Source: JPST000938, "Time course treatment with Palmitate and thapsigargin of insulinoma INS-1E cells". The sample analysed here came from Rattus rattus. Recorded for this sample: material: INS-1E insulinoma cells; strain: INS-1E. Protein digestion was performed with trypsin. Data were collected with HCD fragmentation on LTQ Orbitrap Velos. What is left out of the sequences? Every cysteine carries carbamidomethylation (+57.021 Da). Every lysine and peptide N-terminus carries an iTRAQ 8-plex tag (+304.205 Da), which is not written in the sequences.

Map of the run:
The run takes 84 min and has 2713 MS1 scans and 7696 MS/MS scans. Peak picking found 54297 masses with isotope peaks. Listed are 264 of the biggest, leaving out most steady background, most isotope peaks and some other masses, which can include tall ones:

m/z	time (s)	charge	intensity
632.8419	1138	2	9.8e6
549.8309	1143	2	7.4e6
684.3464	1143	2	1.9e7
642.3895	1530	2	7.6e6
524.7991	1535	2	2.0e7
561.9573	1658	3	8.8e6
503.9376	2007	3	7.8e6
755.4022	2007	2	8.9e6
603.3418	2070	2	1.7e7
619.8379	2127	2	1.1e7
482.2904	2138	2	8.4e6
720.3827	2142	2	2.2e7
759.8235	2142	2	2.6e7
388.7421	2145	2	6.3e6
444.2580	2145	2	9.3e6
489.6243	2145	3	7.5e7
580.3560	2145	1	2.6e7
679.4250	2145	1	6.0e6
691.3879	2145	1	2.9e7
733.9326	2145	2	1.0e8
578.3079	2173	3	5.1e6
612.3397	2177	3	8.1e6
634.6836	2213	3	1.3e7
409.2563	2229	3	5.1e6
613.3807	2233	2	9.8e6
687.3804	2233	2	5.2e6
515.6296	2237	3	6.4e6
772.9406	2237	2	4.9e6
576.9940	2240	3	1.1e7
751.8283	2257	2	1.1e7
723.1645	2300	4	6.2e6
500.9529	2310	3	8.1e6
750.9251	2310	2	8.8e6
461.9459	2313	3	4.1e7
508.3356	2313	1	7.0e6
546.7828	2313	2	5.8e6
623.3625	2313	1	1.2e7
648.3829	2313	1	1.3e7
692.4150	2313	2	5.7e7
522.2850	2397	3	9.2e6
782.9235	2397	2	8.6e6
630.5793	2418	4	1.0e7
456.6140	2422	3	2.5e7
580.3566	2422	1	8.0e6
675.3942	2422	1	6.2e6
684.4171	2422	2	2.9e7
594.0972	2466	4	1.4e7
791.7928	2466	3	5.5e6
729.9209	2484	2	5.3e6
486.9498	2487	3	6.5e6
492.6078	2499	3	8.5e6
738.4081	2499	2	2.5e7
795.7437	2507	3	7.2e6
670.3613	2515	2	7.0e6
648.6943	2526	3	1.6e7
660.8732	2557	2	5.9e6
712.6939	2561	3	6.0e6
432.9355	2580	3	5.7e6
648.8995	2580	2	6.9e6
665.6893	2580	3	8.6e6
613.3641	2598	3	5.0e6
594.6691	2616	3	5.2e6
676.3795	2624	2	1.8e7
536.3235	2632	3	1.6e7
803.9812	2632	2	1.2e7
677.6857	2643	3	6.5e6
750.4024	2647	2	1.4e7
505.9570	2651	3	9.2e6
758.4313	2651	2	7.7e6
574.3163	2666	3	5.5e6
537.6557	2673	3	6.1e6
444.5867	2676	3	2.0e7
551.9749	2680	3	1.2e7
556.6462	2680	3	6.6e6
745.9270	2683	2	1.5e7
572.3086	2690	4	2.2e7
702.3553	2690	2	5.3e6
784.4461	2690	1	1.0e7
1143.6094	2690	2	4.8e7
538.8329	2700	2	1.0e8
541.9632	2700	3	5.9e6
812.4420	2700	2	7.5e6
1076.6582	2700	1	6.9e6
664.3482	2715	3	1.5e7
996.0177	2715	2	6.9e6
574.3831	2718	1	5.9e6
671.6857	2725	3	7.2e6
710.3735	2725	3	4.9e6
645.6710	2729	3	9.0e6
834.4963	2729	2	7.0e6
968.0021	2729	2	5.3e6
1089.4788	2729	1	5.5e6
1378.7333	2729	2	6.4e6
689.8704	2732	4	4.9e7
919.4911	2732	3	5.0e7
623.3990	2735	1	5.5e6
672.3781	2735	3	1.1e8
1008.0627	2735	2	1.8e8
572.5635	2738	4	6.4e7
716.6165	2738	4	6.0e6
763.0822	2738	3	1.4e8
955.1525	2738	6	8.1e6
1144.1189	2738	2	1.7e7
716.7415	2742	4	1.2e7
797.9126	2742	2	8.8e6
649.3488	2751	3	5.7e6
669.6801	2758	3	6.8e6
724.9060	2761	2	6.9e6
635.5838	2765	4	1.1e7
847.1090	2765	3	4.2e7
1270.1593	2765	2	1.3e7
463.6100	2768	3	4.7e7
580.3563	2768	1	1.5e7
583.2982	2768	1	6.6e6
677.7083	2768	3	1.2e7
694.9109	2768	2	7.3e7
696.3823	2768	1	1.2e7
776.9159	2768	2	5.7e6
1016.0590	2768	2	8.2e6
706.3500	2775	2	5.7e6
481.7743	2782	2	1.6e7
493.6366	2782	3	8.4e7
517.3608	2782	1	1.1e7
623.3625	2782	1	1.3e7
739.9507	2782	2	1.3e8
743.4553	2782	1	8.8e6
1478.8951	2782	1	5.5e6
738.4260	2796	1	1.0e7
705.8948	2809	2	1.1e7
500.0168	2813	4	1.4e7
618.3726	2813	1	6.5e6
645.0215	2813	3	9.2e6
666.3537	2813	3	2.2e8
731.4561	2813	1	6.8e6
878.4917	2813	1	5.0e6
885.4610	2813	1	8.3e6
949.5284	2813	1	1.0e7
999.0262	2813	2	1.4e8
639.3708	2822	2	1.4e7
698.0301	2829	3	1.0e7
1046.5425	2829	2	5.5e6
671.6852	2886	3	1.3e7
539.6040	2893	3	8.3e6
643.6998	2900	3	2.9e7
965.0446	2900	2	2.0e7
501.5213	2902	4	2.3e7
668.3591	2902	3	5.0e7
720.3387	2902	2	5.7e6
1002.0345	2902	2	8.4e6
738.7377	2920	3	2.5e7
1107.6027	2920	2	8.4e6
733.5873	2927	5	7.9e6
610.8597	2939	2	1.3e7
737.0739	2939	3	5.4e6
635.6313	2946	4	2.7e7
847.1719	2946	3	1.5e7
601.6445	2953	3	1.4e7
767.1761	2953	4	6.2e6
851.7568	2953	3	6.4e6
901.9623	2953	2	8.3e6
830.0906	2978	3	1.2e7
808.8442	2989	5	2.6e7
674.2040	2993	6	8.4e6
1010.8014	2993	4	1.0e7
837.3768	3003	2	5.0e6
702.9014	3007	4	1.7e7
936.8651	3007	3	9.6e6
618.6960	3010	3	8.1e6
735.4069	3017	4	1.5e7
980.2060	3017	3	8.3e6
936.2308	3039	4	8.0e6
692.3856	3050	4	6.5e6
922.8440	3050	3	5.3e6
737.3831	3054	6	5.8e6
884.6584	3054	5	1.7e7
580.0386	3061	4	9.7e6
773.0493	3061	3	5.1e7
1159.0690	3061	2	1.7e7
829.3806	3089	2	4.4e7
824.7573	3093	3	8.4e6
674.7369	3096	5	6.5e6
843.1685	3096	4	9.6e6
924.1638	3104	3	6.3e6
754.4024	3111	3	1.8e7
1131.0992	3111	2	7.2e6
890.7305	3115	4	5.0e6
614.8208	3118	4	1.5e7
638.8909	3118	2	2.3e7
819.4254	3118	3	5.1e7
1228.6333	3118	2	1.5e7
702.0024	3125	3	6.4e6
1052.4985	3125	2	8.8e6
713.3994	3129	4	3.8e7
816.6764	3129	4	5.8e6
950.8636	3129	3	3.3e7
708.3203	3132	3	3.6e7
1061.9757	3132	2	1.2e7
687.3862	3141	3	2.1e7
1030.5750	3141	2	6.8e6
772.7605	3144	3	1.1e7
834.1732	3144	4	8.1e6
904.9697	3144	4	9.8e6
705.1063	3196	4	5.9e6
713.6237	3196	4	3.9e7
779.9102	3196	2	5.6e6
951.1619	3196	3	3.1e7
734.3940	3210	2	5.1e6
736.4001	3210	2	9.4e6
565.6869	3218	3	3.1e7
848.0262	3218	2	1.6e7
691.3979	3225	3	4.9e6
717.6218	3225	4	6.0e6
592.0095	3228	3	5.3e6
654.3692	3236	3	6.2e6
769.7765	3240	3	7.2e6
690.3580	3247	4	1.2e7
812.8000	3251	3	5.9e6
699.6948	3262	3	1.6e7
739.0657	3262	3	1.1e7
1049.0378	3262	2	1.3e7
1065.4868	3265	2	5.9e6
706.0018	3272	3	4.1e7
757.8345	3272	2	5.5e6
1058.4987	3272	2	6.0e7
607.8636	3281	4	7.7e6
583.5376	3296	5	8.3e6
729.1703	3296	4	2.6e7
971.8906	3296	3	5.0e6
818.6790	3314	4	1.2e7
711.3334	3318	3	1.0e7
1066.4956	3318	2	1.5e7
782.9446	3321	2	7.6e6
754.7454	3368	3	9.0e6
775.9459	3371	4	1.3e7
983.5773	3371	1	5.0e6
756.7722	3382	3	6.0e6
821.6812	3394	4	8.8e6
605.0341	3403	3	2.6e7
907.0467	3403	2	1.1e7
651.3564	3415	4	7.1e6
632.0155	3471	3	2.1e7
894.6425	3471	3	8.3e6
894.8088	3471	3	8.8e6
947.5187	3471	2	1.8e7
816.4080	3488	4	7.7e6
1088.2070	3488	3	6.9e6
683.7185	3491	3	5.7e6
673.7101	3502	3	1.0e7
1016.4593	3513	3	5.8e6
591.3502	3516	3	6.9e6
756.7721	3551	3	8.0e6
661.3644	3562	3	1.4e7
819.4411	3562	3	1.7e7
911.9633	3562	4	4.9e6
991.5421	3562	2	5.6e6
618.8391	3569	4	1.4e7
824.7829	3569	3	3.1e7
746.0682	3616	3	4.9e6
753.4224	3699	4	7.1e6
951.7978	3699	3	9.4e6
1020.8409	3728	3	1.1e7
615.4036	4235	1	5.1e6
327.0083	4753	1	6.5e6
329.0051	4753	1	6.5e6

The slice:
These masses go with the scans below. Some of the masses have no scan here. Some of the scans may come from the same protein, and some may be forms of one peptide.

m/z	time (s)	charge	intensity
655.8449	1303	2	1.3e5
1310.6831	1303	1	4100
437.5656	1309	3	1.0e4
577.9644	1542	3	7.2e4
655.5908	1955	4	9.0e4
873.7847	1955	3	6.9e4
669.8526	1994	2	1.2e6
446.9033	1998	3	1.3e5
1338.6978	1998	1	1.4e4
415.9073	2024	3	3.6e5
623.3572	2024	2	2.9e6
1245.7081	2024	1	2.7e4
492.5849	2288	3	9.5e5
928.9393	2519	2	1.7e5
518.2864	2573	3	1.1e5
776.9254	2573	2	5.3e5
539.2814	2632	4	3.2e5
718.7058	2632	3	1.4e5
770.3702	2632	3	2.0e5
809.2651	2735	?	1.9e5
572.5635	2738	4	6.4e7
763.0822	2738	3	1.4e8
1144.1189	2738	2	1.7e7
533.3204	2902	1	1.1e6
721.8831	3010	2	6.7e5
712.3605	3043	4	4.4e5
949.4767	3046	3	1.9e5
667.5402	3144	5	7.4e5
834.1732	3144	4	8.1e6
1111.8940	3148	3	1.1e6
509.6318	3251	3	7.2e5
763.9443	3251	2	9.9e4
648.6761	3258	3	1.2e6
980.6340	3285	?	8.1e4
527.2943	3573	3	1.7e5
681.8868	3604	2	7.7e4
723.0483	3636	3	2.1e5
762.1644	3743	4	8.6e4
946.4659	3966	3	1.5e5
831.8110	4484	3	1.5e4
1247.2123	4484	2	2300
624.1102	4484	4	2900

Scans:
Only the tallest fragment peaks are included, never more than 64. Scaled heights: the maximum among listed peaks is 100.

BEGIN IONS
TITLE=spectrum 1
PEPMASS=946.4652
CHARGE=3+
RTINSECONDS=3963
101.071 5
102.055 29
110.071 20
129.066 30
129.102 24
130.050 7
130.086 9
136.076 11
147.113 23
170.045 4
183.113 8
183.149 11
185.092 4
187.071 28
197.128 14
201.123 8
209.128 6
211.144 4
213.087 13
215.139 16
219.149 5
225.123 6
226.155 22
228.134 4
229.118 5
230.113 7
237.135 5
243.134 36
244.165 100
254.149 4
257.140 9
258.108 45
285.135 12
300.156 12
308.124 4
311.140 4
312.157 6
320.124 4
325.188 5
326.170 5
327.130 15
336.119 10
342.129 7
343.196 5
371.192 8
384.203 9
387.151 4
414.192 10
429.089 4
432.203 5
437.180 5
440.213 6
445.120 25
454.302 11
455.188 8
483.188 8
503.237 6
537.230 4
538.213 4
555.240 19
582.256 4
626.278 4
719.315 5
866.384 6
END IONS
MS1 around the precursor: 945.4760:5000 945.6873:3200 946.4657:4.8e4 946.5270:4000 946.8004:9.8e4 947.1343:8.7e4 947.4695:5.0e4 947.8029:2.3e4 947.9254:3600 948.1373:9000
Identified fragments: no ion series assigned
Leading candidate: none found

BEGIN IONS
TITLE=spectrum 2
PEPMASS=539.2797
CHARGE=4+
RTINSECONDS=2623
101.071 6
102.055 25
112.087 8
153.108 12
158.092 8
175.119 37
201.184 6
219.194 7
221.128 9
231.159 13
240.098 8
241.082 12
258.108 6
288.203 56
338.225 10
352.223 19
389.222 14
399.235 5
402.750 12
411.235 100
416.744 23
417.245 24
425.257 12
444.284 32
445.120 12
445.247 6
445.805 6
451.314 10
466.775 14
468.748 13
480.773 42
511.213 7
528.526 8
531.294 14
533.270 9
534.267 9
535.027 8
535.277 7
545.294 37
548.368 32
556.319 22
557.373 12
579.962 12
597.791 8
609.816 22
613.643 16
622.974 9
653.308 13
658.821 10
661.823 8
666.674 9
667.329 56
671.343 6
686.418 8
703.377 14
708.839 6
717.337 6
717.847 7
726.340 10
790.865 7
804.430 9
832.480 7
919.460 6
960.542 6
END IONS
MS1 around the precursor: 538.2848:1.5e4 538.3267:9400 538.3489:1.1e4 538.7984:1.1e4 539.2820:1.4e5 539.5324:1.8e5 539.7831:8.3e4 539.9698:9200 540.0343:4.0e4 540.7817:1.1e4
Identified fragments: 101.071 is imm Q | 102.055 is imm E | 112.087 is imm R-NH3 | 158.092 is y1-NH3+ | 175.119 is y1+ | 231.159 is b1++ | 240.098 is EQ-H2O internal | 258.108 is EQ internal | 288.203 is y2+ | 352.223 is b3++ | 399.235 is y3-H2O+ | 411.235 is y6++ | 416.744 is b4++ | 417.245 is y3+ | 468.748 is y7++ | 480.773 is b5++ | 533.270 is y8++ | 534.267 is TFRE internal | 535.027 is prec-NH3++++ | 535.277 is prec-NH3++++ isotope | 545.294 is b6++ | 556.319 is y4-NH3+ | 557.373 is b2-NH3+ | 579.962 is b11+++ | 597.791 is y9++ | 609.816 is b7++ | 622.974 is b12+++ | 653.308 is y10-NH3++ | 658.821 is b8-NH3++ | 661.823 is y10++ | 667.329 is b8++ | 686.418 is b3-NH3+ | 717.337 is y11-H2O++ | 717.847 is b9++ | 726.340 is y11++ | 790.865 is y12++ | 804.430 is y6-NH3+ | 832.480 is b4+ | 919.460 is y7-NH3+ | 960.542 is b5+
Leading candidate: RLEEQEEDTFRELR
Probability correct: 99%
Source protein: ATPase family AAA domain-containing protein 2 (Atad2, A0A8I5ZNS1, Rattus norvegicus)

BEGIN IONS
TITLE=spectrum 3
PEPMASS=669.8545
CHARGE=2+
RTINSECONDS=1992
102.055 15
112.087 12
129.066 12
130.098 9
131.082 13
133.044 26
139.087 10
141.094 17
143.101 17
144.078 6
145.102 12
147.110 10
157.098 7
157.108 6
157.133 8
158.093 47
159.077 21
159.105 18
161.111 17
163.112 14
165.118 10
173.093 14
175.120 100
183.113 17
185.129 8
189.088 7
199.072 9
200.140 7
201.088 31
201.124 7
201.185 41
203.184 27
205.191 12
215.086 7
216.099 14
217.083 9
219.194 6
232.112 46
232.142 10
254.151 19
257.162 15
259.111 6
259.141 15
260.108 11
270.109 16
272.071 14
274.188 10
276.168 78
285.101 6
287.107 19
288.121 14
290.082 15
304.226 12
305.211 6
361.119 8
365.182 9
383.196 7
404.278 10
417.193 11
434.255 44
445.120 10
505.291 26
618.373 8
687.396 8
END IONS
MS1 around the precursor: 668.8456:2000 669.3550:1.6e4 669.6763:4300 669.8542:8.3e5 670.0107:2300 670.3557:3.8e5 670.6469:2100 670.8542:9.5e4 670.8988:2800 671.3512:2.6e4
Identified fragments: 102.055 is imm E | 112.087 is imm R-NH3 | 133.044 is imm C(cam) | 157.108 is y1-H2O+ | 158.093 is y1-NH3+ | 175.120 is y1+ | 257.162 is y2-NH3+ | 270.109 is SAE-H2O internal | 274.188 is y2+ | 288.121 is SAE internal | 305.211 is cleaved tag | 361.119 is AEC internal | 417.193 is y3-NH3+ | 434.255 is b1+ | 505.291 is b2+ | 618.373 is b3+ | 687.396 is b4-H2O+
Leading candidate: EALSAECVR
Probability correct: 99%
Source protein: Tyrosine--tRNA ligase, mitochondrial (Yars2, Q5I0L3, Rattus norvegicus)

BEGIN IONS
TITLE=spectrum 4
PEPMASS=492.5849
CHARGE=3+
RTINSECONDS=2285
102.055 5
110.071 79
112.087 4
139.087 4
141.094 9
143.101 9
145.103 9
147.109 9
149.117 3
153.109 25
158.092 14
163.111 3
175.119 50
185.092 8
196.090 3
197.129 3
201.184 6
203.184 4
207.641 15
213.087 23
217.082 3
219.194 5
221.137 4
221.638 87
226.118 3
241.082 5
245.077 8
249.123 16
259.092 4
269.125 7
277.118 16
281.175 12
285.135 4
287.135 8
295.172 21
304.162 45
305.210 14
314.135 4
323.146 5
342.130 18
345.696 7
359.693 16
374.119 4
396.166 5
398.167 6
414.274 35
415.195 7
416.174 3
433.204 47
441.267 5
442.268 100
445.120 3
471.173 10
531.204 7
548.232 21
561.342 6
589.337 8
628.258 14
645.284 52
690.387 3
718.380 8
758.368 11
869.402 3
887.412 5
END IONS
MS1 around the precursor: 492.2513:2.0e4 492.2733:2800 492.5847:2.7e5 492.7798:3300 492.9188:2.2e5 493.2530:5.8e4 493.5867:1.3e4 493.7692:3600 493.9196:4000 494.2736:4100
Identified fragments: 102.055 is imm E | 110.071 is imm H | 112.087 is imm R-NH3 | 158.092 is y1-NH3+ | 175.119 is y1+ | 185.092 is PD-CO internal | 213.087 is PD internal | 217.082 is DE-CO internal | 221.638 is b1++ | 241.082 is EE-H2O internal | 245.077 is DE internal | 249.123 is FE-CO internal | 259.092 is EE internal | 277.118 is FE internal | 287.135 is y2-NH3+ | 295.172 is b2++ | 304.162 is y2+ | 305.210 is cleaved tag | 323.146 is y5++ | 342.130 is PDE internal | 359.693 is b3++ | 374.119 is DEE internal | 414.274 is a1+ | 415.195 is y3-H2O+ | 416.174 is y3-NH3+ | 433.204 is y3+ | 442.268 is b1+ | 471.173 is PDEE internal | 531.204 is y4-NH3+ | 548.232 is y4+ | 561.342 is a2+ | 589.337 is b2+ | 628.258 is y5-NH3+ | 645.284 is y5+ | 690.387 is a3+ | 718.380 is b3+ | 758.368 is y6+ | 869.402 is y7-H2O+ | 887.412 is y7+
Leading candidate: HFEIPDEER
Probability correct: 99%
Source protein: Inositol polyphosphate 5-phosphatase OCRL (Ocrl, D3ZGS3, Rattus norvegicus)

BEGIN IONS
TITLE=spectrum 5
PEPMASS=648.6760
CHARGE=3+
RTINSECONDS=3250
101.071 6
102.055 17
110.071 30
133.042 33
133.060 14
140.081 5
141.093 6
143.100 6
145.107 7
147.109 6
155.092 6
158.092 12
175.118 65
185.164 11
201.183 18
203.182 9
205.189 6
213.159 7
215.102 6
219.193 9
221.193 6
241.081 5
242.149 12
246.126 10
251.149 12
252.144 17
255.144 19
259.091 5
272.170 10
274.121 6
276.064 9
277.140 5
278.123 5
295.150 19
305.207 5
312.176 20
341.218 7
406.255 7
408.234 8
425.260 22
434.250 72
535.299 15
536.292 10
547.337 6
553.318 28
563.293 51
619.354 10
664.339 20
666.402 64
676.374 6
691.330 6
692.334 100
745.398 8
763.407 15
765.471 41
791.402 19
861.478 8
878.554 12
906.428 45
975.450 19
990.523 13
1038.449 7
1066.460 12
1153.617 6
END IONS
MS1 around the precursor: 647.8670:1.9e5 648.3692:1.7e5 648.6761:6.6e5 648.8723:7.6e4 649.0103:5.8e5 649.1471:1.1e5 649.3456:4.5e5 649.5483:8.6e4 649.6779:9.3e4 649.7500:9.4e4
Identified fragments: 101.071 is imm Q | 102.055 is imm E | 110.071 is imm H | 133.042 is imm C(cam) | 158.092 is y1-NH3+ | 175.118 is y1+ | 185.164 is LV-CO internal | 213.159 is LV internal | 215.102 is VD internal | 241.081 is EE-H2O internal | 242.149 is LQ internal | 246.126 is CL-CO internal | 251.149 is LH internal | 259.091 is EE internal | 274.121 is CL internal | 276.064 is DC internal | 295.150 is y2-NH3+ | 305.207 is cleaved tag | 312.176 is y2+ | 341.218 is VLQ internal | 406.255 is a1+ | 408.234 is y3-NH3+ | 425.260 is y3+ | 434.250 is b1+ | 535.299 is a2+ | 536.292 is y4-NH3+ | 553.318 is y4+ | 563.293 is b2+ | 664.339 is a3+ | 666.402 is y5+ | 692.334 is b3+ | 765.471 is y6+ | 791.402 is b4+ | 878.554 is y7+ | 906.428 is b5+ | 1066.460 is b6+ | 1153.617 is y9+
Leading candidate: EEEVDCLVLQLHR
Probability correct: 99%
Source protein: MIF4G domain-containing protein (Mif4gd, Q6AXU7, Rattus norvegicus)
Probably co-isolated: ELESLFPR/2 at m/z 647.87, with 272.170 is y2+ | 547.337 is b2+ | 619.354 is y5+ | 676.374 is b3+ | 763.407 is b4+ | 861.478 is y7+

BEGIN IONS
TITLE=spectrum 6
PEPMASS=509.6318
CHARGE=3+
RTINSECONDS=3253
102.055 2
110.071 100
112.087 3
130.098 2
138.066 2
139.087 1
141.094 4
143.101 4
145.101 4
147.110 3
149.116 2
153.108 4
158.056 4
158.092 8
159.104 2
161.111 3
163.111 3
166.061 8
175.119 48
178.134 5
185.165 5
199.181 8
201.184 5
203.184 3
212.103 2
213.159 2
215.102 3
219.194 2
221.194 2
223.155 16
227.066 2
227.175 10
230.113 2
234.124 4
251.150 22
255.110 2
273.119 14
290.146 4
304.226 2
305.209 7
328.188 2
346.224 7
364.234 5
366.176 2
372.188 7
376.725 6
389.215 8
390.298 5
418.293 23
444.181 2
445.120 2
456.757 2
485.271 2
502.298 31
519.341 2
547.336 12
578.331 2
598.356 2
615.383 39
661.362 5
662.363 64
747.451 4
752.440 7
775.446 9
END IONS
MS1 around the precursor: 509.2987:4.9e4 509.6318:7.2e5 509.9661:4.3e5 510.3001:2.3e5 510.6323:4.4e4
Identified fragments: 102.055 is imm E | 110.071 is imm H | 112.087 is imm R-NH3 | 158.092 is y1-NH3+ | 175.119 is y1+ | 185.165 is LV-CO internal | 199.181 is LL-CO internal | 213.159 is LV internal | 215.102 is VD internal | 223.155 is IH-CO internal | 227.175 is LL internal | 251.150 is IH internal | 273.119 is y2-NH3+ | 290.146 is y2+ | 305.209 is cleaved tag | 328.188 is LVD internal | 364.234 is IHL internal | 366.176 is DIH internal | 372.188 is y3-NH3+ | 376.725 is y6++ | 389.215 is y3+ | 390.298 is a1+ | 418.293 is b1+ | 456.757 is b5++ | 485.271 is y4-NH3+ | 502.298 is y4+ | 519.341 is a2+ | 547.336 is b2+ | 598.356 is y5-NH3+ | 615.383 is y5+ | 662.363 is b3+ | 747.451 is a4+ | 752.440 is y6+ | 775.446 is b4+
Leading candidate: IEDIHLLVDR
Probability correct: 99%
Source protein: Autotaxin (Enpp2, Q64610, Rattus norvegicus)

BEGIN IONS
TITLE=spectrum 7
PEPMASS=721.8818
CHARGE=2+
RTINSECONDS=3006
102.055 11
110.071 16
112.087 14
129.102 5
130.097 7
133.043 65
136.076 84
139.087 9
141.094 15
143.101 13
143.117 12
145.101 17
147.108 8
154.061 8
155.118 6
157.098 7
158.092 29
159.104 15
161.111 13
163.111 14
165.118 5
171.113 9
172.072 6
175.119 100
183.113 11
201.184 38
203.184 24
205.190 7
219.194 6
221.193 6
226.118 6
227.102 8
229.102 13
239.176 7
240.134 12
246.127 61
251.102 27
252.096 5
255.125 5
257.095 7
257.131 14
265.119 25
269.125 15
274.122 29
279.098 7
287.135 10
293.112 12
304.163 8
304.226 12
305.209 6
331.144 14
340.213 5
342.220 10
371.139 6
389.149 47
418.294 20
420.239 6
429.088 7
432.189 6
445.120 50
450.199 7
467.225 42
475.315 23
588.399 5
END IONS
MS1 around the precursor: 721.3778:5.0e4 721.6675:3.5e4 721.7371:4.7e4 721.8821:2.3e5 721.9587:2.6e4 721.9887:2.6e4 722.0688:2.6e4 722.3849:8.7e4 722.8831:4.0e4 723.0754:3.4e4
Identified fragments: 102.055 is imm E | 112.087 is imm R-NH3 | 133.043 is imm C(cam) | 136.076 is imm Y | 158.092 is y1-NH3+ | 175.119 is y1+ | 287.135 is y2-NH3+ | 304.163 is y2+ | 305.209 is cleaved tag | 331.144 is GIC internal | 389.149 is CLD internal | 418.294 is b1+ | 450.199 is y3-NH3+ | 467.225 is y3+ | 475.315 is b2+ | 588.399 is b3+
Leading candidate: LGICLDYER
Probability correct: 99%
Source protein: Tripartite motif-containing protein 46 (Trim46, A0A0G2JXN2, Rattus norvegicus)

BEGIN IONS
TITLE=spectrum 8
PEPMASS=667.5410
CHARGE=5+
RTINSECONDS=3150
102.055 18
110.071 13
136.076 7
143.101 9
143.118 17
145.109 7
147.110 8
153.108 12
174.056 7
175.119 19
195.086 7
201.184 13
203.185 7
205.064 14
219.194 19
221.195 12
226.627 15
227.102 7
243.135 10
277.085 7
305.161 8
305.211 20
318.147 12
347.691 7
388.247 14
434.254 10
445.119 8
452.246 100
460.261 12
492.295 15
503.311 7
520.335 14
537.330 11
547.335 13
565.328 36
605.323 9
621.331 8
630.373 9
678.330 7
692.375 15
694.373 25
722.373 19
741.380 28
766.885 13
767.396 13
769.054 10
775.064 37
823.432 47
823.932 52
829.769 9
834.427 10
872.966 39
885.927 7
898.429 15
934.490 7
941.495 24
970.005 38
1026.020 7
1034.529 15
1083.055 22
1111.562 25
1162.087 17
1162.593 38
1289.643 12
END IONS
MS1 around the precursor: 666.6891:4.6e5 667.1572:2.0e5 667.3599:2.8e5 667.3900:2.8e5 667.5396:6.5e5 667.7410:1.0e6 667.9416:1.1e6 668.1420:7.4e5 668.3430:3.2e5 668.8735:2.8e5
Identified fragments: 102.055 is imm E | 110.071 is imm H | 175.119 is y1+ | 195.086 is GH internal | 205.064 is M(ox)G internal | 227.102 is PE internal | 243.135 is LE internal | 277.085 is EM(ox) internal | 305.161 is y2-NH3+ | 305.211 is cleaved tag | 318.147 is M(ox)GI internal | 452.246 is b1+ | 492.295 is y4+ | 537.330 is a2+ | 565.328 is b2+ | 621.331 is y5+ | 630.373 is b3-CH4SO+ | 692.375 is y6+ | 694.373 is b3+ | 722.373 is y19+++ | 741.380 is y20+++ | 766.885 is y13++ | 767.396 is y13++ isotope | 775.064 is y21+++ | 823.432 is y14++ | 823.932 is y14++ isotope | 834.427 is b5-CH4SO+ | 872.966 is y15++ | 898.429 is b5+ | 934.490 is y8+ | 941.495 is y16++ | 970.005 is y17++ | 1026.020 is y18-NH3++ | 1034.529 is y18++ | 1083.055 is y19++ | 1111.562 is y20++ | 1162.087 is y21++ | 1162.593 is y21++ isotope | 1289.643 is y11+
Leading candidate: M(ox)LEM(ox)GITGPEGHVLSRPEELEAEAVFR
Probability correct: 99%
Source protein: Dihydropyrimidinase-related protein 3 (Dpysl3, Q62952, Rattus norvegicus)

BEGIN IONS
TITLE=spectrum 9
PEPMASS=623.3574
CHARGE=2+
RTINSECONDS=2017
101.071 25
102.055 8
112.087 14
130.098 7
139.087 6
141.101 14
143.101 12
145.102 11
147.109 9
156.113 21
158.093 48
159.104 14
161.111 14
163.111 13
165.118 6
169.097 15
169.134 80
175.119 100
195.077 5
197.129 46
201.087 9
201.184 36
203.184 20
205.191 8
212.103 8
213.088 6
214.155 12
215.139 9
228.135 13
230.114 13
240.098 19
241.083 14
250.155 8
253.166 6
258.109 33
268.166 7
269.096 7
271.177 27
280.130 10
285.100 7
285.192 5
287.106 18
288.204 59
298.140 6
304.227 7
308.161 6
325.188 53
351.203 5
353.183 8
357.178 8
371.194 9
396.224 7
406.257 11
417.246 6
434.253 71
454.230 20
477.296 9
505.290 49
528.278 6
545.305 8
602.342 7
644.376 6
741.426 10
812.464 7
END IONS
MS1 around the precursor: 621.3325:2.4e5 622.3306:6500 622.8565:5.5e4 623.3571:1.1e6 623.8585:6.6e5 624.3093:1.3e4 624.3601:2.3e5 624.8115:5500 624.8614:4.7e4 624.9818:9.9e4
Identified fragments: 101.071 is imm Q | 102.055 is imm E | 112.087 is imm R-NH3 | 158.093 is y1-NH3+ | 175.119 is y1+ | 268.166 is APV internal | 271.177 is y2-NH3+ | 288.204 is y2+ | 325.188 is PVQ internal | 353.183 is QEL-H2O internal | 357.178 is VQE internal | 371.194 is QEL internal | 396.224 is APVQ internal | 406.257 is a1+ | 417.246 is y3+ | 434.253 is b1+ | 454.230 is PVQE internal | 477.296 is a2+ | 505.290 is b2+ | 528.278 is y4-NH3+ | 545.305 is y4+ | 602.342 is b3+ | 644.376 is y5+ | 741.426 is y6+ | 812.464 is y7+
Leading candidate: EAPVQELR
Probability correct: 99%
Source protein: Vacuolar protein sorting 13 homolog A (Vps13a, A0A8I5ZVN0, Rattus norvegicus)

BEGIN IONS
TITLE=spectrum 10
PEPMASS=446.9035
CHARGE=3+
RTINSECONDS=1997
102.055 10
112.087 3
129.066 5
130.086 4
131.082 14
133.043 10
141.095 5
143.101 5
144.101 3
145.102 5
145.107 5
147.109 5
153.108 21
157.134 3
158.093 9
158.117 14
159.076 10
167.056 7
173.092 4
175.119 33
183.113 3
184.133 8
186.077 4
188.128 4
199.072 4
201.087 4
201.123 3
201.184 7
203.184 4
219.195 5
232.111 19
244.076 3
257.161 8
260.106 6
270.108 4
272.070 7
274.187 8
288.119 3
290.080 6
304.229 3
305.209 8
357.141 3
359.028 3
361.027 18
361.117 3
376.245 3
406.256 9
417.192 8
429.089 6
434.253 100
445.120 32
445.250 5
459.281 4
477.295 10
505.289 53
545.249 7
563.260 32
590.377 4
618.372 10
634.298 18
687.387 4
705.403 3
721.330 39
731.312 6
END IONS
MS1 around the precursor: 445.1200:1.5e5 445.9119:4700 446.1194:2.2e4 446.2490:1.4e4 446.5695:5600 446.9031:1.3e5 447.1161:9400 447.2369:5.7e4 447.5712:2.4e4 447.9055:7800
The same neutral mass as scan 3, in a different charge state and at about the same time. The peaks in common include that scan's b1+, b2+, b3+, y1+ and y2+.
Identified fragments: 102.055 is imm E | 112.087 is imm R-NH3 | 131.082 is SA-CO internal | 133.043 is imm C(cam) | 158.093 is y1-NH3+ | 159.076 is SA internal | 173.092 is AE-CO internal | 175.119 is y1+ | 183.113 is LS-H2O internal | 201.087 is AE internal | 201.123 is LS internal | 232.111 is CV-CO internal | 257.161 is y2-NH3+ | 260.106 is CV internal | 270.108 is SAE-H2O internal | 272.070 is EC-H2O internal | 274.187 is y2+ | 288.119 is SAE internal | 290.080 is EC internal | 305.209 is cleaved tag | 361.117 is AEC internal | 406.256 is a1+ | 417.192 is y3-NH3+ | 434.253 is b1+ | 477.295 is a2+ | 505.289 is b2+ | 545.249 is y4-H2O+ | 563.260 is y4+ | 590.377 is a3+ | 618.372 is b3+ | 634.298 is y5+ | 705.403 is b4+ | 721.330 is y6+
Leading candidate: EALSAECVR
Probability correct: 99%
Source protein: Tyrosine--tRNA ligase, mitochondrial (Yars2, Q5I0L3, Rattus norvegicus)

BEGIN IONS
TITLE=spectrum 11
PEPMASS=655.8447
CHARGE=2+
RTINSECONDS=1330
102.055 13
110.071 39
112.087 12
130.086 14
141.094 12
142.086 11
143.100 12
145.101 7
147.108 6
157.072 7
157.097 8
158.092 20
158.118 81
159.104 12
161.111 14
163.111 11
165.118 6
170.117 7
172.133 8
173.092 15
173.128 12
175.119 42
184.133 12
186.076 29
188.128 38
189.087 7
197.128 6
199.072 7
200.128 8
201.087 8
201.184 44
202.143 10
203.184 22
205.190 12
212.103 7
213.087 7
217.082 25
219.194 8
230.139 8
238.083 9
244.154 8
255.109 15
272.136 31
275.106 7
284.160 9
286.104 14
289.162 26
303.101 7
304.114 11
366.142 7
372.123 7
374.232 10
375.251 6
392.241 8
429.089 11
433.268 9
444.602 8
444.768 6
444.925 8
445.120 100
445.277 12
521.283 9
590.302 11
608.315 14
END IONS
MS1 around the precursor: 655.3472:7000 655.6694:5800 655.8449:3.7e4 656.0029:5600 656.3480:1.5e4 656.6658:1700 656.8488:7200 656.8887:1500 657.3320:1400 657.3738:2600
Identified fragments: 102.055 is imm E | 112.087 is imm R-NH3 | 158.092 is y1-NH3+ | 175.119 is y1+ | 272.136 is y2-NH3+ | 289.162 is y2+ | 392.241 is b1+ | 521.283 is b2+ | 590.302 is y5+ | 608.315 is b3+
Leading candidate: SESLTAENR
Probability correct: 99%
Source protein: HECT and RLD domain containing E3 ubiquitin protein ligase family member 1 (Herc1, A0A0G2JTT6, Rattus norvegicus)

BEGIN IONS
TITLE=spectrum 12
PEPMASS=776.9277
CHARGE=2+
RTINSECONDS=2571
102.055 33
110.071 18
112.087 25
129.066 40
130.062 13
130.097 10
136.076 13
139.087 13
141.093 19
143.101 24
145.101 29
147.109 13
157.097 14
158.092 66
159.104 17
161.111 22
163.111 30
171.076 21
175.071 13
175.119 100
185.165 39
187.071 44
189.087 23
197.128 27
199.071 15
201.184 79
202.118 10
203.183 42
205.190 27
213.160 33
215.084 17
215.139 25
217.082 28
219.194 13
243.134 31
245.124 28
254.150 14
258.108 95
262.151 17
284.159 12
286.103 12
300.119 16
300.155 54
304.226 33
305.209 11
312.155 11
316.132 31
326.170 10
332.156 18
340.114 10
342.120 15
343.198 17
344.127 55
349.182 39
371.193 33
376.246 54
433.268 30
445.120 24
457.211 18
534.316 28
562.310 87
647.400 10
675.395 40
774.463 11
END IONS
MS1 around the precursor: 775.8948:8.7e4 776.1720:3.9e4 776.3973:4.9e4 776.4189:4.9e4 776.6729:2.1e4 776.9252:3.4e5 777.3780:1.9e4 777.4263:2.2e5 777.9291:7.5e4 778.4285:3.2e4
Identified fragments: 102.055 is imm E | 112.087 is imm R-NH3 | 158.092 is y1-NH3+ | 175.119 is y1+ | 245.124 is y2-NH3+ | 262.151 is y2+ | 300.155 is GEL internal | 305.209 is cleaved tag | 332.156 is y3-NH3+ | 349.182 is y3+ | 376.246 is b1+ | 433.268 is b2+ | 534.316 is a3+ | 562.310 is b3+ | 647.400 is a4+ | 675.395 is b4+ | 774.463 is b5+
Leading candidate: AGELVLTSESSR
Probability correct: 99%
Source protein: Large ribosomal subunit protein mL62 (Mrpl58, A0A8I6GEF9, Rattus norvegicus)

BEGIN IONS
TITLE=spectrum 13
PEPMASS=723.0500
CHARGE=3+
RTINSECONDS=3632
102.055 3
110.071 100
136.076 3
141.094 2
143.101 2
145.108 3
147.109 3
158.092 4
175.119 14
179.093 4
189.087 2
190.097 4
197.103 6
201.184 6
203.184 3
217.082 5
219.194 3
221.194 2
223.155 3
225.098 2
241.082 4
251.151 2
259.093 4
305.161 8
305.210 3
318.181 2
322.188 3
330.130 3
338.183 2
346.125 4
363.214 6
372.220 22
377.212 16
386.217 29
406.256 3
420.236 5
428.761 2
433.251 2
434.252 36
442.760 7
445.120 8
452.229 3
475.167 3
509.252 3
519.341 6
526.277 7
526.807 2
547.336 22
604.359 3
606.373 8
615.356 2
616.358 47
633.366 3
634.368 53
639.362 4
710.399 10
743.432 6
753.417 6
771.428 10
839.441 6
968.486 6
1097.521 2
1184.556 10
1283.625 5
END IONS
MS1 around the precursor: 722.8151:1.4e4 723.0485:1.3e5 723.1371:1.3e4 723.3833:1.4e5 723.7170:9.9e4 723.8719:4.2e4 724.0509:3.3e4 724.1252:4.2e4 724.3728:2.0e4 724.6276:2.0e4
Identified fragments: 102.055 is imm E | 110.071 is imm H | 158.092 is y1-NH3+ | 175.119 is y1+ | 189.087 is SE-CO internal | 197.103 is SH-CO internal | 217.082 is SE internal | 223.155 is HL-CO internal | 225.098 is SH internal | 241.082 is EE-H2O internal | 251.151 is HL internal | 259.093 is EE internal | 305.161 is y2-NH3+ | 305.210 is cleaved tag | 318.181 is LGF internal | 322.188 is y2+ | 330.130 is EEA internal | 338.183 is LSH internal | 346.125 is SEE internal | 377.212 is b4-H2O++ | 386.217 is b4++ | 406.256 is a1+ | 434.252 is b1+ | 442.760 is b5++ | 452.229 is y3-NH3+ | 475.167 is SEEE internal | 509.252 is y4-NH3+ | 519.341 is a2+ | 526.277 is y4+ | 526.807 is b7-H2O++ | 547.336 is b2+ | 606.373 is a3+ | 616.358 is b3-H2O+ | 634.368 is b3+ | 639.362 is y5+ | 710.399 is y6+ | 743.432 is a4+ | 753.417 is b4-H2O+ | 771.428 is b4+ | 839.441 is y7+ | 968.486 is y8+ | 1097.521 is y9+ | 1184.556 is y10+ | 1283.625 is y11+
Leading candidate: ELSHLVSEEEALGFFR
Probability correct: 99%
Source protein: Pseudouridine synthase 7 like (Pus7l, A0ABK0LC41, Rattus norvegicus)

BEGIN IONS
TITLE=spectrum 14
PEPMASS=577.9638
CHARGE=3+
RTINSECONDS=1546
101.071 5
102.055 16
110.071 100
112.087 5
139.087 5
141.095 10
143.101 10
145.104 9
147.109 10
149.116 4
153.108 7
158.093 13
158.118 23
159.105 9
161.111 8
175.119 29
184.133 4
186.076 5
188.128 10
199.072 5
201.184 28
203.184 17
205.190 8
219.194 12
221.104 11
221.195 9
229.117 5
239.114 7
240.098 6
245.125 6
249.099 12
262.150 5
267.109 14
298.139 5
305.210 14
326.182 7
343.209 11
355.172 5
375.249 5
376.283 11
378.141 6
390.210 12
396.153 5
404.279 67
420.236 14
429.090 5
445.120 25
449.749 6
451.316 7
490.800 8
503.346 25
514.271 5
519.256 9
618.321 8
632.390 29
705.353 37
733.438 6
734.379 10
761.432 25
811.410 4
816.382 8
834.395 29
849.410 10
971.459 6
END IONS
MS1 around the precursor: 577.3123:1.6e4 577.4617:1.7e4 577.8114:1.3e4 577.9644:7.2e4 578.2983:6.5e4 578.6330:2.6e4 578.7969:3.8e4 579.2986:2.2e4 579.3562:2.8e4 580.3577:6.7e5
Identified fragments: 101.071 is imm Q | 102.055 is imm E | 110.071 is imm H | 112.087 is imm R-NH3 | 158.093 is y1-NH3+ | 175.119 is y1+ | 229.117 is VE internal | 239.114 is EH-CO internal | 245.125 is y2-NH3+ | 249.099 is EH-H2O internal | 262.150 is y2+ | 267.109 is EH internal | 305.210 is cleaved tag | 376.283 is a1+ | 378.141 is EEH-H2O internal | 390.210 is y3+ | 396.153 is EEH internal | 404.279 is b1+ | 449.749 is b5++ | 503.346 is b2+ | 514.271 is b6++ | 519.256 is y4+ | 618.321 is y5+ | 632.390 is b3+ | 705.353 is y6+ | 733.438 is a4+ | 761.432 is b4+ | 816.382 is y7-H2O+ | 834.395 is y7+ | 971.459 is y8+
Leading candidate: VVEEHESVEQSR
Probability correct: 99%
Source protein: ubiquitinyl hydrolase 1 (Usp32, A0ABK0LXJ2, Rattus norvegicus)

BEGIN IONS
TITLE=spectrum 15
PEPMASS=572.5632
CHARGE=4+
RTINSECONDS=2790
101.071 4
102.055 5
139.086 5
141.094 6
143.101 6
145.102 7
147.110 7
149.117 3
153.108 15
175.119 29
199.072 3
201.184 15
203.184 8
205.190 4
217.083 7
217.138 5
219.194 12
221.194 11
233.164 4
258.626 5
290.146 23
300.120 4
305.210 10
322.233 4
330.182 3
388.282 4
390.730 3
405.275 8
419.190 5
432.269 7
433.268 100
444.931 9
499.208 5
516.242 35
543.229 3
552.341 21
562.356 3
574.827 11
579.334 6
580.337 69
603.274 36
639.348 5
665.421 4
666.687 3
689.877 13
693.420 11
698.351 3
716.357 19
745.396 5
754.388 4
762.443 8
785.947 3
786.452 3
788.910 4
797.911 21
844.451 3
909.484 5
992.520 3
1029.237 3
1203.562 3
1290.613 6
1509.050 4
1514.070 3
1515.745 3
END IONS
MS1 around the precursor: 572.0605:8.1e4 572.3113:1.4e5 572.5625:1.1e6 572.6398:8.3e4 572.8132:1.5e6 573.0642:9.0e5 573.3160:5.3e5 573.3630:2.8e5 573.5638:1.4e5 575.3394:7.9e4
Identified fragments: 101.071 is imm Q | 102.055 is imm E | 175.119 is y1+ | 199.072 is SE-H2O internal | 217.083 is SE internal | 258.626 is y4++ | 290.146 is y2+ | 305.210 is cleaved tag | 405.275 is a1+ | 419.190 is y3+ | 433.268 is b1+ | 499.208 is y4-NH3+ | 516.242 is y4+ | 552.341 is a2+ | 562.356 is EK internal | 574.827 is y7++ | 580.337 is b2+ | 603.274 is y5+ | 639.348 is y8++ | 665.421 is a3+ | 689.877 is y9++ | 693.420 is b3+ | 698.351 is y6-H2O+ | 716.357 is y6+ | 745.396 is y10-H2O++ | 754.388 is y10++ | 762.443 is b4-H2O+ | 786.452 is b8++ | 788.910 is y11-H2O++ | 797.911 is y11++ | 909.484 is b5+ | 992.520 is b6-H2O+
Leading candidate: QFLSETEKLSPEDR
Probability correct: 99%
Source protein: Ubiquitin carboxyl-terminal hydrolase isozyme L1 (Uchl1, Q00981, Rattus norvegicus)

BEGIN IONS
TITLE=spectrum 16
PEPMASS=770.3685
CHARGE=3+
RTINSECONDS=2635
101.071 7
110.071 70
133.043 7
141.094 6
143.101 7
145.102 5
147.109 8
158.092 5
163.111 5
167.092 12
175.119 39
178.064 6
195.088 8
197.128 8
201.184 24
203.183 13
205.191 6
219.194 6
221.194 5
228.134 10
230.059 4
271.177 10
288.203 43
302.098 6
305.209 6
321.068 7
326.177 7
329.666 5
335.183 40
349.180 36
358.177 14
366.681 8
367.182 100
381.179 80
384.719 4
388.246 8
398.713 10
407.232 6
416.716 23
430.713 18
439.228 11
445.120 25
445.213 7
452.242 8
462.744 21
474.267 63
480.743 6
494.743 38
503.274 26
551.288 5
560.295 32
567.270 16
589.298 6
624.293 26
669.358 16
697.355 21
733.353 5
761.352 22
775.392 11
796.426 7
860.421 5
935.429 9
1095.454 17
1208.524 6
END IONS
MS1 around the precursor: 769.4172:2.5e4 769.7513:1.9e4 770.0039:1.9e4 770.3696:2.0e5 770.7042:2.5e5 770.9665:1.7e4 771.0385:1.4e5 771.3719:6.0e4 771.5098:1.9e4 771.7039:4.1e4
Identified fragments: 101.071 is imm Q | 110.071 is imm H | 133.043 is imm C(cam) | 158.092 is y1-NH3+ | 167.092 is GH-CO internal | 175.119 is y1+ | 195.088 is GH internal | 228.134 is VQ internal | 271.177 is y2-NH3+ | 288.203 is y2+ | 302.098 is DGE internal | 305.209 is cleaved tag | 321.068 is CC internal | 381.179 is b4++ | 430.713 is b5++ | 452.242 is b1+ | 474.267 is y4+ | 494.743 is b6++ | 503.274 is b2-CH4SO+ | 551.288 is b7++ | 560.295 is b3-CH4SO+ | 567.270 is b2+ | 589.298 is y5+ | 624.293 is b3+ | 697.355 is b4-CH4SO+ | 733.353 is a4+ | 761.352 is b4+ | 775.392 is y7+ | 796.426 is b5-CH4SO+ | 860.421 is b5+ | 935.429 is y8+ | 1095.454 is y9+ | 1208.524 is y10+
Leading candidate: M(ox)DGHVQLICCSVDGEIR
Probability correct: 99%
Source protein: BBSome complex member BBS2 (Bbs2, Q99MH9, Rattus norvegicus)

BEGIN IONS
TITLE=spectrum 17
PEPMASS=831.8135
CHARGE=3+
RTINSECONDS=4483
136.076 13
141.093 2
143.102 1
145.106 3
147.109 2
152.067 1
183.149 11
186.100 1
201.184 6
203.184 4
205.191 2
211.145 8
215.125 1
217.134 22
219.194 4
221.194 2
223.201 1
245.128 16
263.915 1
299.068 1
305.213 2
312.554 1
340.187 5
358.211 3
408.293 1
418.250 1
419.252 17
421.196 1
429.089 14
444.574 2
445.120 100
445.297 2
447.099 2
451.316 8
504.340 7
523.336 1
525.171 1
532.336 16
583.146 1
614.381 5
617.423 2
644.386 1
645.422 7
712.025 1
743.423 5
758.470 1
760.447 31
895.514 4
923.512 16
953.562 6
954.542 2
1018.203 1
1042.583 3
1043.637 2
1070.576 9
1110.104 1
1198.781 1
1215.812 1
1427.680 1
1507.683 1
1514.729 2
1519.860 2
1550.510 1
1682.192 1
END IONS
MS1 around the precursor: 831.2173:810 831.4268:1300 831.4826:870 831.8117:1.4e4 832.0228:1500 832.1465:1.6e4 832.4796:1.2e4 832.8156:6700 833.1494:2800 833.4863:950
Identified fragments: 136.076 is imm Y | 305.213 is cleaved tag | 340.187 is PLE internal | 358.211 is FIP internal | 419.252 is b1+ | 451.316 is y1+ | 504.340 is a2+ | 532.336 is b2+ | 614.381 is y2+ | 617.423 is a3+ | 645.422 is b3+ | 743.423 is y3+ | 760.447 is b4+ | 895.514 is a5+ | 923.512 is b5+ | 953.562 is y5+ | 1042.583 is a6+ | 1070.576 is b6+
Leading candidate: NLIDYFIPFLPLEYK
Probability correct: 99%
Source protein: Torsin (Tor1b, A6JU10, Rattus norvegicus)

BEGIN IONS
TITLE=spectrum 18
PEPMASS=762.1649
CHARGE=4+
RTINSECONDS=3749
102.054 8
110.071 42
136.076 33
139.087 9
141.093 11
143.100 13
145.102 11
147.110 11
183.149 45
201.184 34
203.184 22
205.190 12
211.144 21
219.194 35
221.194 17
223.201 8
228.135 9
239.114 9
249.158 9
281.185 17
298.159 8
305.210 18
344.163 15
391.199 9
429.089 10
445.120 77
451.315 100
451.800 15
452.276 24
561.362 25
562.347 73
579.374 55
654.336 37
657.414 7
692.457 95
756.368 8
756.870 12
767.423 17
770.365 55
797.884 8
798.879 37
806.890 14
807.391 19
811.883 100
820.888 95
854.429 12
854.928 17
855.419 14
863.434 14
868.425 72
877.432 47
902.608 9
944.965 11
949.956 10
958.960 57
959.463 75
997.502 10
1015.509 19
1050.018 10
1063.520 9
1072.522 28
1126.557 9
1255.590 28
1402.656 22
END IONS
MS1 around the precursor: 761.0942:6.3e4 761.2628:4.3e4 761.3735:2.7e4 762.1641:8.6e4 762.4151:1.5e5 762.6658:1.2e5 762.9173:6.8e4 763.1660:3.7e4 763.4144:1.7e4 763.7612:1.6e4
Identified fragments: 102.054 is imm E | 110.071 is imm H | 136.076 is imm Y | 183.149 is PL-CO internal | 211.144 is PL internal | 228.135 is LN internal | 239.114 is HT internal | 305.210 is cleaved tag | 391.199 is YLN internal | 451.315 is y1+ | 451.800 is y5++ | 452.276 is b1+ | 561.362 is y2-H2O+ | 562.347 is y2-NH3+ | 579.374 is y2+ | 654.336 is b3+ | 692.457 is y3+ | 767.423 is b4+ | 770.365 is b10++ | 811.883 is b11-H2O++ | 820.888 is b11++ | 868.425 is b12-H2O++ | 877.432 is b12++ | 902.608 is y5+ | 949.956 is b13-H2O++ | 958.960 is b13++ | 959.463 is b13++ isotope | 997.502 is b6+ | 1015.509 is b14++ | 1063.520 is b15-H2O++ | 1072.522 is b15++ | 1126.557 is b7+ | 1255.590 is b8+ | 1402.656 is b9+
Leading candidate: FSDLTEEEFHTIYLNPLLQK
Probability correct: 99%
Source protein: Cathepsin F (Ctsf, Q499S6, Rattus norvegicus)

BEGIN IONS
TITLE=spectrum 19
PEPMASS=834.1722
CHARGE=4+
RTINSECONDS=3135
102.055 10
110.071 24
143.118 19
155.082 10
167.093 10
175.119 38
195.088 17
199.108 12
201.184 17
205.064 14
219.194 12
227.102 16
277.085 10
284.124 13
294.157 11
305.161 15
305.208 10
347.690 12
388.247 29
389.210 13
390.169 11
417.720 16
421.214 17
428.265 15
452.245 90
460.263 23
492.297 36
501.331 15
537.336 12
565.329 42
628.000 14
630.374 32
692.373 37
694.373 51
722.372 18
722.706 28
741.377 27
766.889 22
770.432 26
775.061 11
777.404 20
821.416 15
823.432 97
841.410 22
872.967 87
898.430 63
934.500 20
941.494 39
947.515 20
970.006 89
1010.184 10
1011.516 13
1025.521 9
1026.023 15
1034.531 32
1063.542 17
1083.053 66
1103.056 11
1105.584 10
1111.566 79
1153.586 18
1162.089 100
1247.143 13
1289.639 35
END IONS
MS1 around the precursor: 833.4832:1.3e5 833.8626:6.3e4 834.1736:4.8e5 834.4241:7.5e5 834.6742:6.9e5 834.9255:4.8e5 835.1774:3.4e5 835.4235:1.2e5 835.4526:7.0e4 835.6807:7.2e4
The same neutral mass as scan 8, in a different charge state and at about the same time. The peaks in common include that scan's y17++, y18++, y19++, y19+++, y20++, y20+++, y21++ and y21+++.
Identified fragments: 102.055 is imm E | 110.071 is imm H | 155.082 is GP internal | 167.093 is GH-CO internal | 175.119 is y1+ | 195.088 is GH internal | 199.108 is PE-CO internal | 205.064 is M(ox)G internal | 227.102 is PE internal | 277.085 is EM(ox) internal | 284.124 is GPE internal | 294.157 is GHV internal | 305.161 is y2-NH3+ | 305.208 is cleaved tag | 390.169 is LEM(ox) internal | 452.245 is b1+ | 492.297 is y4+ | 501.331 is b2-CH4SO+ | 537.336 is a2+ | 565.329 is b2+ | 628.000 is y16+++ | 630.374 is b3-CH4SO+ | 692.373 is y6+ | 694.373 is b3+ | 722.372 is y19+++ | 722.706 is y19+++ isotope | 741.377 is y20+++ | 766.889 is y13++ | 775.061 is y21+++ | 777.404 is b4-CH4SO+ | 821.416 is y7+ | 823.432 is y14++ | 841.410 is b4+ | 872.967 is y15++ | 898.430 is b5+ | 934.500 is y8+ | 941.494 is y16++ | 947.515 is b6-CH4SO+ | 970.006 is y17++ | 1011.516 is b6+ | 1025.521 is y18-H2O++ | 1026.023 is y18-NH3++ | 1034.531 is y18++ | 1063.542 is y9+ | 1083.053 is y19++ | 1103.056 is y20-NH3++ | 1105.584 is b8-CH4SO+ | 1111.566 is y20++ | 1162.089 is y21++ | 1247.143 is y23++ | 1289.639 is y11+
Leading candidate: M(ox)LEM(ox)GITGPEGHVLSRPEELEAEAVFR
Probability correct: 99%
Source protein: Dihydropyrimidinase-related protein 3 (Dpysl3, Q62952, Rattus norvegicus)

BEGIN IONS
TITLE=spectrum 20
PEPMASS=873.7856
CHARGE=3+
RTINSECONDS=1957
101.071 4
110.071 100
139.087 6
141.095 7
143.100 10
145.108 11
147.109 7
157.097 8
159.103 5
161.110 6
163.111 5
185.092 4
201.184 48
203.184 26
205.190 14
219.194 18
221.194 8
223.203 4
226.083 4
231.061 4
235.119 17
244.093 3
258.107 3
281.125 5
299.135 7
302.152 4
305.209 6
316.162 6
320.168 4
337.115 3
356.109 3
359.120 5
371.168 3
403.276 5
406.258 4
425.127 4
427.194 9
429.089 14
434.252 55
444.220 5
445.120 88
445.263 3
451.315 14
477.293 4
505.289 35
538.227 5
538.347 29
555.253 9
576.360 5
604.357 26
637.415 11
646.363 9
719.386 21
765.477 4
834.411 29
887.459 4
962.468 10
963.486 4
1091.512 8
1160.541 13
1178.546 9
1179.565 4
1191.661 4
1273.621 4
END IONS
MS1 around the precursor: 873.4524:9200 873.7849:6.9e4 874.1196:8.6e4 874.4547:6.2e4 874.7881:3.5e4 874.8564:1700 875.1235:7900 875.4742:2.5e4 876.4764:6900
Identified fragments: 101.071 is imm Q | 110.071 is imm H | 157.097 is PS-CO internal | 185.092 is PS internal | 231.061 is DD internal | 235.119 is HP internal | 244.093 is DQ internal | 258.107 is QE internal | 281.125 is PSN-H2O internal | 299.135 is PSN internal | 305.209 is cleaved tag | 359.120 is DDQ internal | 371.168 is NQQ internal | 406.258 is a1+ | 427.194 is PSNQ internal | 434.252 is b1+ | 451.315 is y1+ | 477.293 is a2+ | 505.289 is b2+ | 538.347 is y2+ | 555.253 is PSNQQ internal | 576.360 is a3+ | 604.357 is b3+ | 637.415 is y3+ | 719.386 is b4+ | 765.477 is y4+ | 834.411 is b5+ | 962.468 is b6+ | 963.486 is b6+ isotope | 1091.512 is b7+ | 1160.541 is b8-H2O+ | 1178.546 is b8+ | 1179.565 is b8+ isotope | 1191.661 is y8+ | 1273.621 is b9-H2O+
Leading candidate: EAVDDQESLHPSNQQVSK
Probability correct: 99%
Source protein: Secretogranin-1 (Chgb, O35314, Rattus norvegicus)

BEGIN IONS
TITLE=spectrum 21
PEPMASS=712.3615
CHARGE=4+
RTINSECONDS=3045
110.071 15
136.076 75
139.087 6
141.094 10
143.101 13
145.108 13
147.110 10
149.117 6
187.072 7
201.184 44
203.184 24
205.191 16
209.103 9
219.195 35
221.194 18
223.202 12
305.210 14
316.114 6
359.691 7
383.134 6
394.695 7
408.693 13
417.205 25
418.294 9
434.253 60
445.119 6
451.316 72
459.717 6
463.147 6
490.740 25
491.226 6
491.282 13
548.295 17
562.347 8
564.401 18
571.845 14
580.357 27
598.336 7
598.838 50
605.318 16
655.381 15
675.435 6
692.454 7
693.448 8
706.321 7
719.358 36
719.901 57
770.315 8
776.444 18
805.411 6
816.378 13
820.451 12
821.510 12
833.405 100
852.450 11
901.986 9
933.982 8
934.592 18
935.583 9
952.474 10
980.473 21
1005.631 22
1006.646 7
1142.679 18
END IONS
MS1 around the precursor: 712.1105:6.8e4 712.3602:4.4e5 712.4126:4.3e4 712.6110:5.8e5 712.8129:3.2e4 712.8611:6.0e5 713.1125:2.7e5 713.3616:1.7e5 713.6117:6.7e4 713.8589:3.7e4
Identified fragments: 110.071 is imm H | 136.076 is imm Y | 187.072 is GE internal | 209.103 is HA internal | 305.210 is cleaved tag | 316.114 is GEE internal | 434.253 is b1+ | 451.316 is y1+ | 463.147 is GEEM(ox) internal | 491.282 is b2+ | 548.295 is b3+ | 564.401 is y2+ | 571.845 is y7++ | 605.318 is b4+ | 675.435 is y3-NH3+ | 692.454 is y3+ | 719.358 is b5+ | 805.411 is a6+ | 816.378 is b6-NH3+ | 820.451 is y12-CH4SO++ | 821.510 is y4+ | 833.405 is b6+ | 852.450 is y12++ | 901.986 is y13-CH4SO++ | 933.982 is y13++ | 934.592 is y5+ | 935.583 is y5+ isotope | 952.474 is a7+ | 980.473 is b7+ | 1005.631 is y6+ | 1006.646 is y6+ isotope | 1142.679 is y7+
Leading candidate: EGGGNNFYGEEM(ox)VHALEQLK
Probability correct: 99%
Source protein: Glutathione synthetase (Gss, P46413, Rattus norvegicus)

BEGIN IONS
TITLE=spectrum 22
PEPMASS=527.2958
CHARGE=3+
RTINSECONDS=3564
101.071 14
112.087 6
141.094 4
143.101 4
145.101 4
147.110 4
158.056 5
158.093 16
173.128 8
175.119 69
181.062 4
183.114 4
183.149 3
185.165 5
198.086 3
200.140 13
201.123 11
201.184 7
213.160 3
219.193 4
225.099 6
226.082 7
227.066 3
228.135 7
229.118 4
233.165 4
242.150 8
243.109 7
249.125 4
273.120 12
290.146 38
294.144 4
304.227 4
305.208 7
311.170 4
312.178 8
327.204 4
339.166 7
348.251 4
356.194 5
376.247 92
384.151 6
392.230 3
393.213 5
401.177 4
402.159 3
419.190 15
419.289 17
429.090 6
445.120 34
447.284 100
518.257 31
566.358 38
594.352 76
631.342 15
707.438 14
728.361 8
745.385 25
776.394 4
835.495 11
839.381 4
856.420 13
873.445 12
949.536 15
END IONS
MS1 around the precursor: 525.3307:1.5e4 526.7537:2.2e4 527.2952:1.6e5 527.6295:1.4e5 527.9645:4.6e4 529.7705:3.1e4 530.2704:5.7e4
Identified fragments: 101.071 is imm Q | 112.087 is imm R-NH3 | 158.093 is y1-NH3+ | 175.119 is y1+ | 185.165 is LV-CO internal | 200.140 is NL-CO internal | 201.123 is VE-CO internal | 213.160 is LV internal | 228.135 is NL internal | 229.118 is VE internal | 242.150 is LQ internal | 243.109 is QN internal | 273.120 is y2-NH3+ | 290.146 is y2+ | 305.208 is cleaved tag | 327.204 is NLV internal | 348.251 is a1+ | 356.194 is LQN internal | 376.247 is b1+ | 401.177 is y3-H2O+ | 402.159 is y3-NH3+ | 419.190 is y3+ | 419.289 is a2+ | 447.284 is b2+ | 518.257 is y4+ | 566.358 is a3+ | 594.352 is b3+ | 631.342 is y5+ | 707.438 is b4+ | 728.361 is y6-NH3+ | 745.385 is y6+ | 835.495 is b5+ | 856.420 is y7-NH3+ | 873.445 is y7+ | 949.536 is b6+
Leading candidate: AAFLQNLVEDR
Probability correct: 99%
Source protein: SEC24 homolog A, COPII coat complex component (Sec24a, D3ZZA8, Rattus norvegicus)

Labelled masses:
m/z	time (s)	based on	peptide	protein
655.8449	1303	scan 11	SESLTAENR	Herc1
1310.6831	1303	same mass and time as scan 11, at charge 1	SESLTAENR	Herc1
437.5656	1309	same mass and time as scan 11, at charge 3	SESLTAENR	Herc1
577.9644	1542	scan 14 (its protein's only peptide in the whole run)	VVEEHESVEQSR	Usp32 (rests on one peptide)
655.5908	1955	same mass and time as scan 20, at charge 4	EAVDDQESLHPSNQQVSK	Chgb
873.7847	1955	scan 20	EAVDDQESLHPSNQQVSK	Chgb
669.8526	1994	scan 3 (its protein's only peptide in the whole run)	EALSAECVR	Yars2 (rests on one peptide)
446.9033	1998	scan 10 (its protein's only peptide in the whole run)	EALSAECVR	Yars2 (rests on one peptide)
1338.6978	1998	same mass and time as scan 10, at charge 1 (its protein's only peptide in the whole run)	EALSAECVR	Yars2 (rests on one peptide)
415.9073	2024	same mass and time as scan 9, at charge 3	EAPVQELR	Vps13a
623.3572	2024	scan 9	EAPVQELR	Vps13a
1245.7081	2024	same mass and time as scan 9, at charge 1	EAPVQELR	Vps13a
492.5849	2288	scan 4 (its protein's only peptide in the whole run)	HFEIPDEER	Ocrl (rests on one peptide)
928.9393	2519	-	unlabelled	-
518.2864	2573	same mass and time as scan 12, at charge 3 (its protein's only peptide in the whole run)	AGELVLTSESSR	Mrpl58 (rests on one peptide)
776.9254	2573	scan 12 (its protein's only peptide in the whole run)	AGELVLTSESSR	Mrpl58 (rests on one peptide)
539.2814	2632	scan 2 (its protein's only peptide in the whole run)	RLEEQEEDTFRELR	Atad2 (rests on one peptide)
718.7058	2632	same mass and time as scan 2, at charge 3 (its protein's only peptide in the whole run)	RLEEQEEDTFRELR	Atad2 (rests on one peptide)
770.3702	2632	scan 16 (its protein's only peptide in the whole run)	M(ox)DGHVQLICCSVDGEIR	Bbs2 (rests on one peptide)
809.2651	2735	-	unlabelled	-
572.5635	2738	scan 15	QFLSETEKLSPEDR	Uchl1
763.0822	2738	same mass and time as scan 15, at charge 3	QFLSETEKLSPEDR	Uchl1
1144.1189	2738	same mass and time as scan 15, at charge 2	QFLSETEKLSPEDR	Uchl1
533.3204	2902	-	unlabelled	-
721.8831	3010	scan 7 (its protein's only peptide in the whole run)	LGICLDYER	Trim46 (rests on one peptide)
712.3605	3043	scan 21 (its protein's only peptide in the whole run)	EGGGNNFYGEEM(ox)VHALEQLK	Gss (rests on one peptide)
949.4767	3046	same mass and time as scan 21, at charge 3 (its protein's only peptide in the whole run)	EGGGNNFYGEEM(ox)VHALEQLK	Gss (rests on one peptide)
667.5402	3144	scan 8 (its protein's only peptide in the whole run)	M(ox)LEM(ox)GITGPEGHVLSRPEELEAEAVFR	Dpysl3 (rests on one peptide)
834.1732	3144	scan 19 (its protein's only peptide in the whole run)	M(ox)LEM(ox)GITGPEGHVLSRPEELEAEAVFR	Dpysl3 (rests on one peptide)
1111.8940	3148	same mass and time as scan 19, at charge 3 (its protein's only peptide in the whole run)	M(ox)LEM(ox)GITGPEGHVLSRPEELEAEAVFR	Dpysl3 (rests on one peptide)
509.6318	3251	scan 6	IEDIHLLVDR	Enpp2
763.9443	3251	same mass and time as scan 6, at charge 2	IEDIHLLVDR	Enpp2
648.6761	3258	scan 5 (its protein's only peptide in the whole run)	EEEVDCLVLQLHR	Mif4gd (rests on one peptide)
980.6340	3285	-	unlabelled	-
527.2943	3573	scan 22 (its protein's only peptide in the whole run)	AAFLQNLVEDR	Sec24a (rests on one peptide)
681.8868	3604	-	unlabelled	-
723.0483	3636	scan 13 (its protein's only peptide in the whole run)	ELSHLVSEEEALGFFR	Pus7l (rests on one peptide)
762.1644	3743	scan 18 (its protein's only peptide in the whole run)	FSDLTEEEFHTIYLNPLLQK	Ctsf (rests on one peptide)
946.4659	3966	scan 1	unlabelled	-
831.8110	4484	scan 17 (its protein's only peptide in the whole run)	NLIDYFIPFLPLEYK	Tor1b (rests on one peptide)
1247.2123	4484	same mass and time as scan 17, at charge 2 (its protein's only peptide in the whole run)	NLIDYFIPFLPLEYK	Tor1b (rests on one peptide)
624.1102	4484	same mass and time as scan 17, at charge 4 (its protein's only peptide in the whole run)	NLIDYFIPFLPLEYK	Tor1b (rests on one peptide)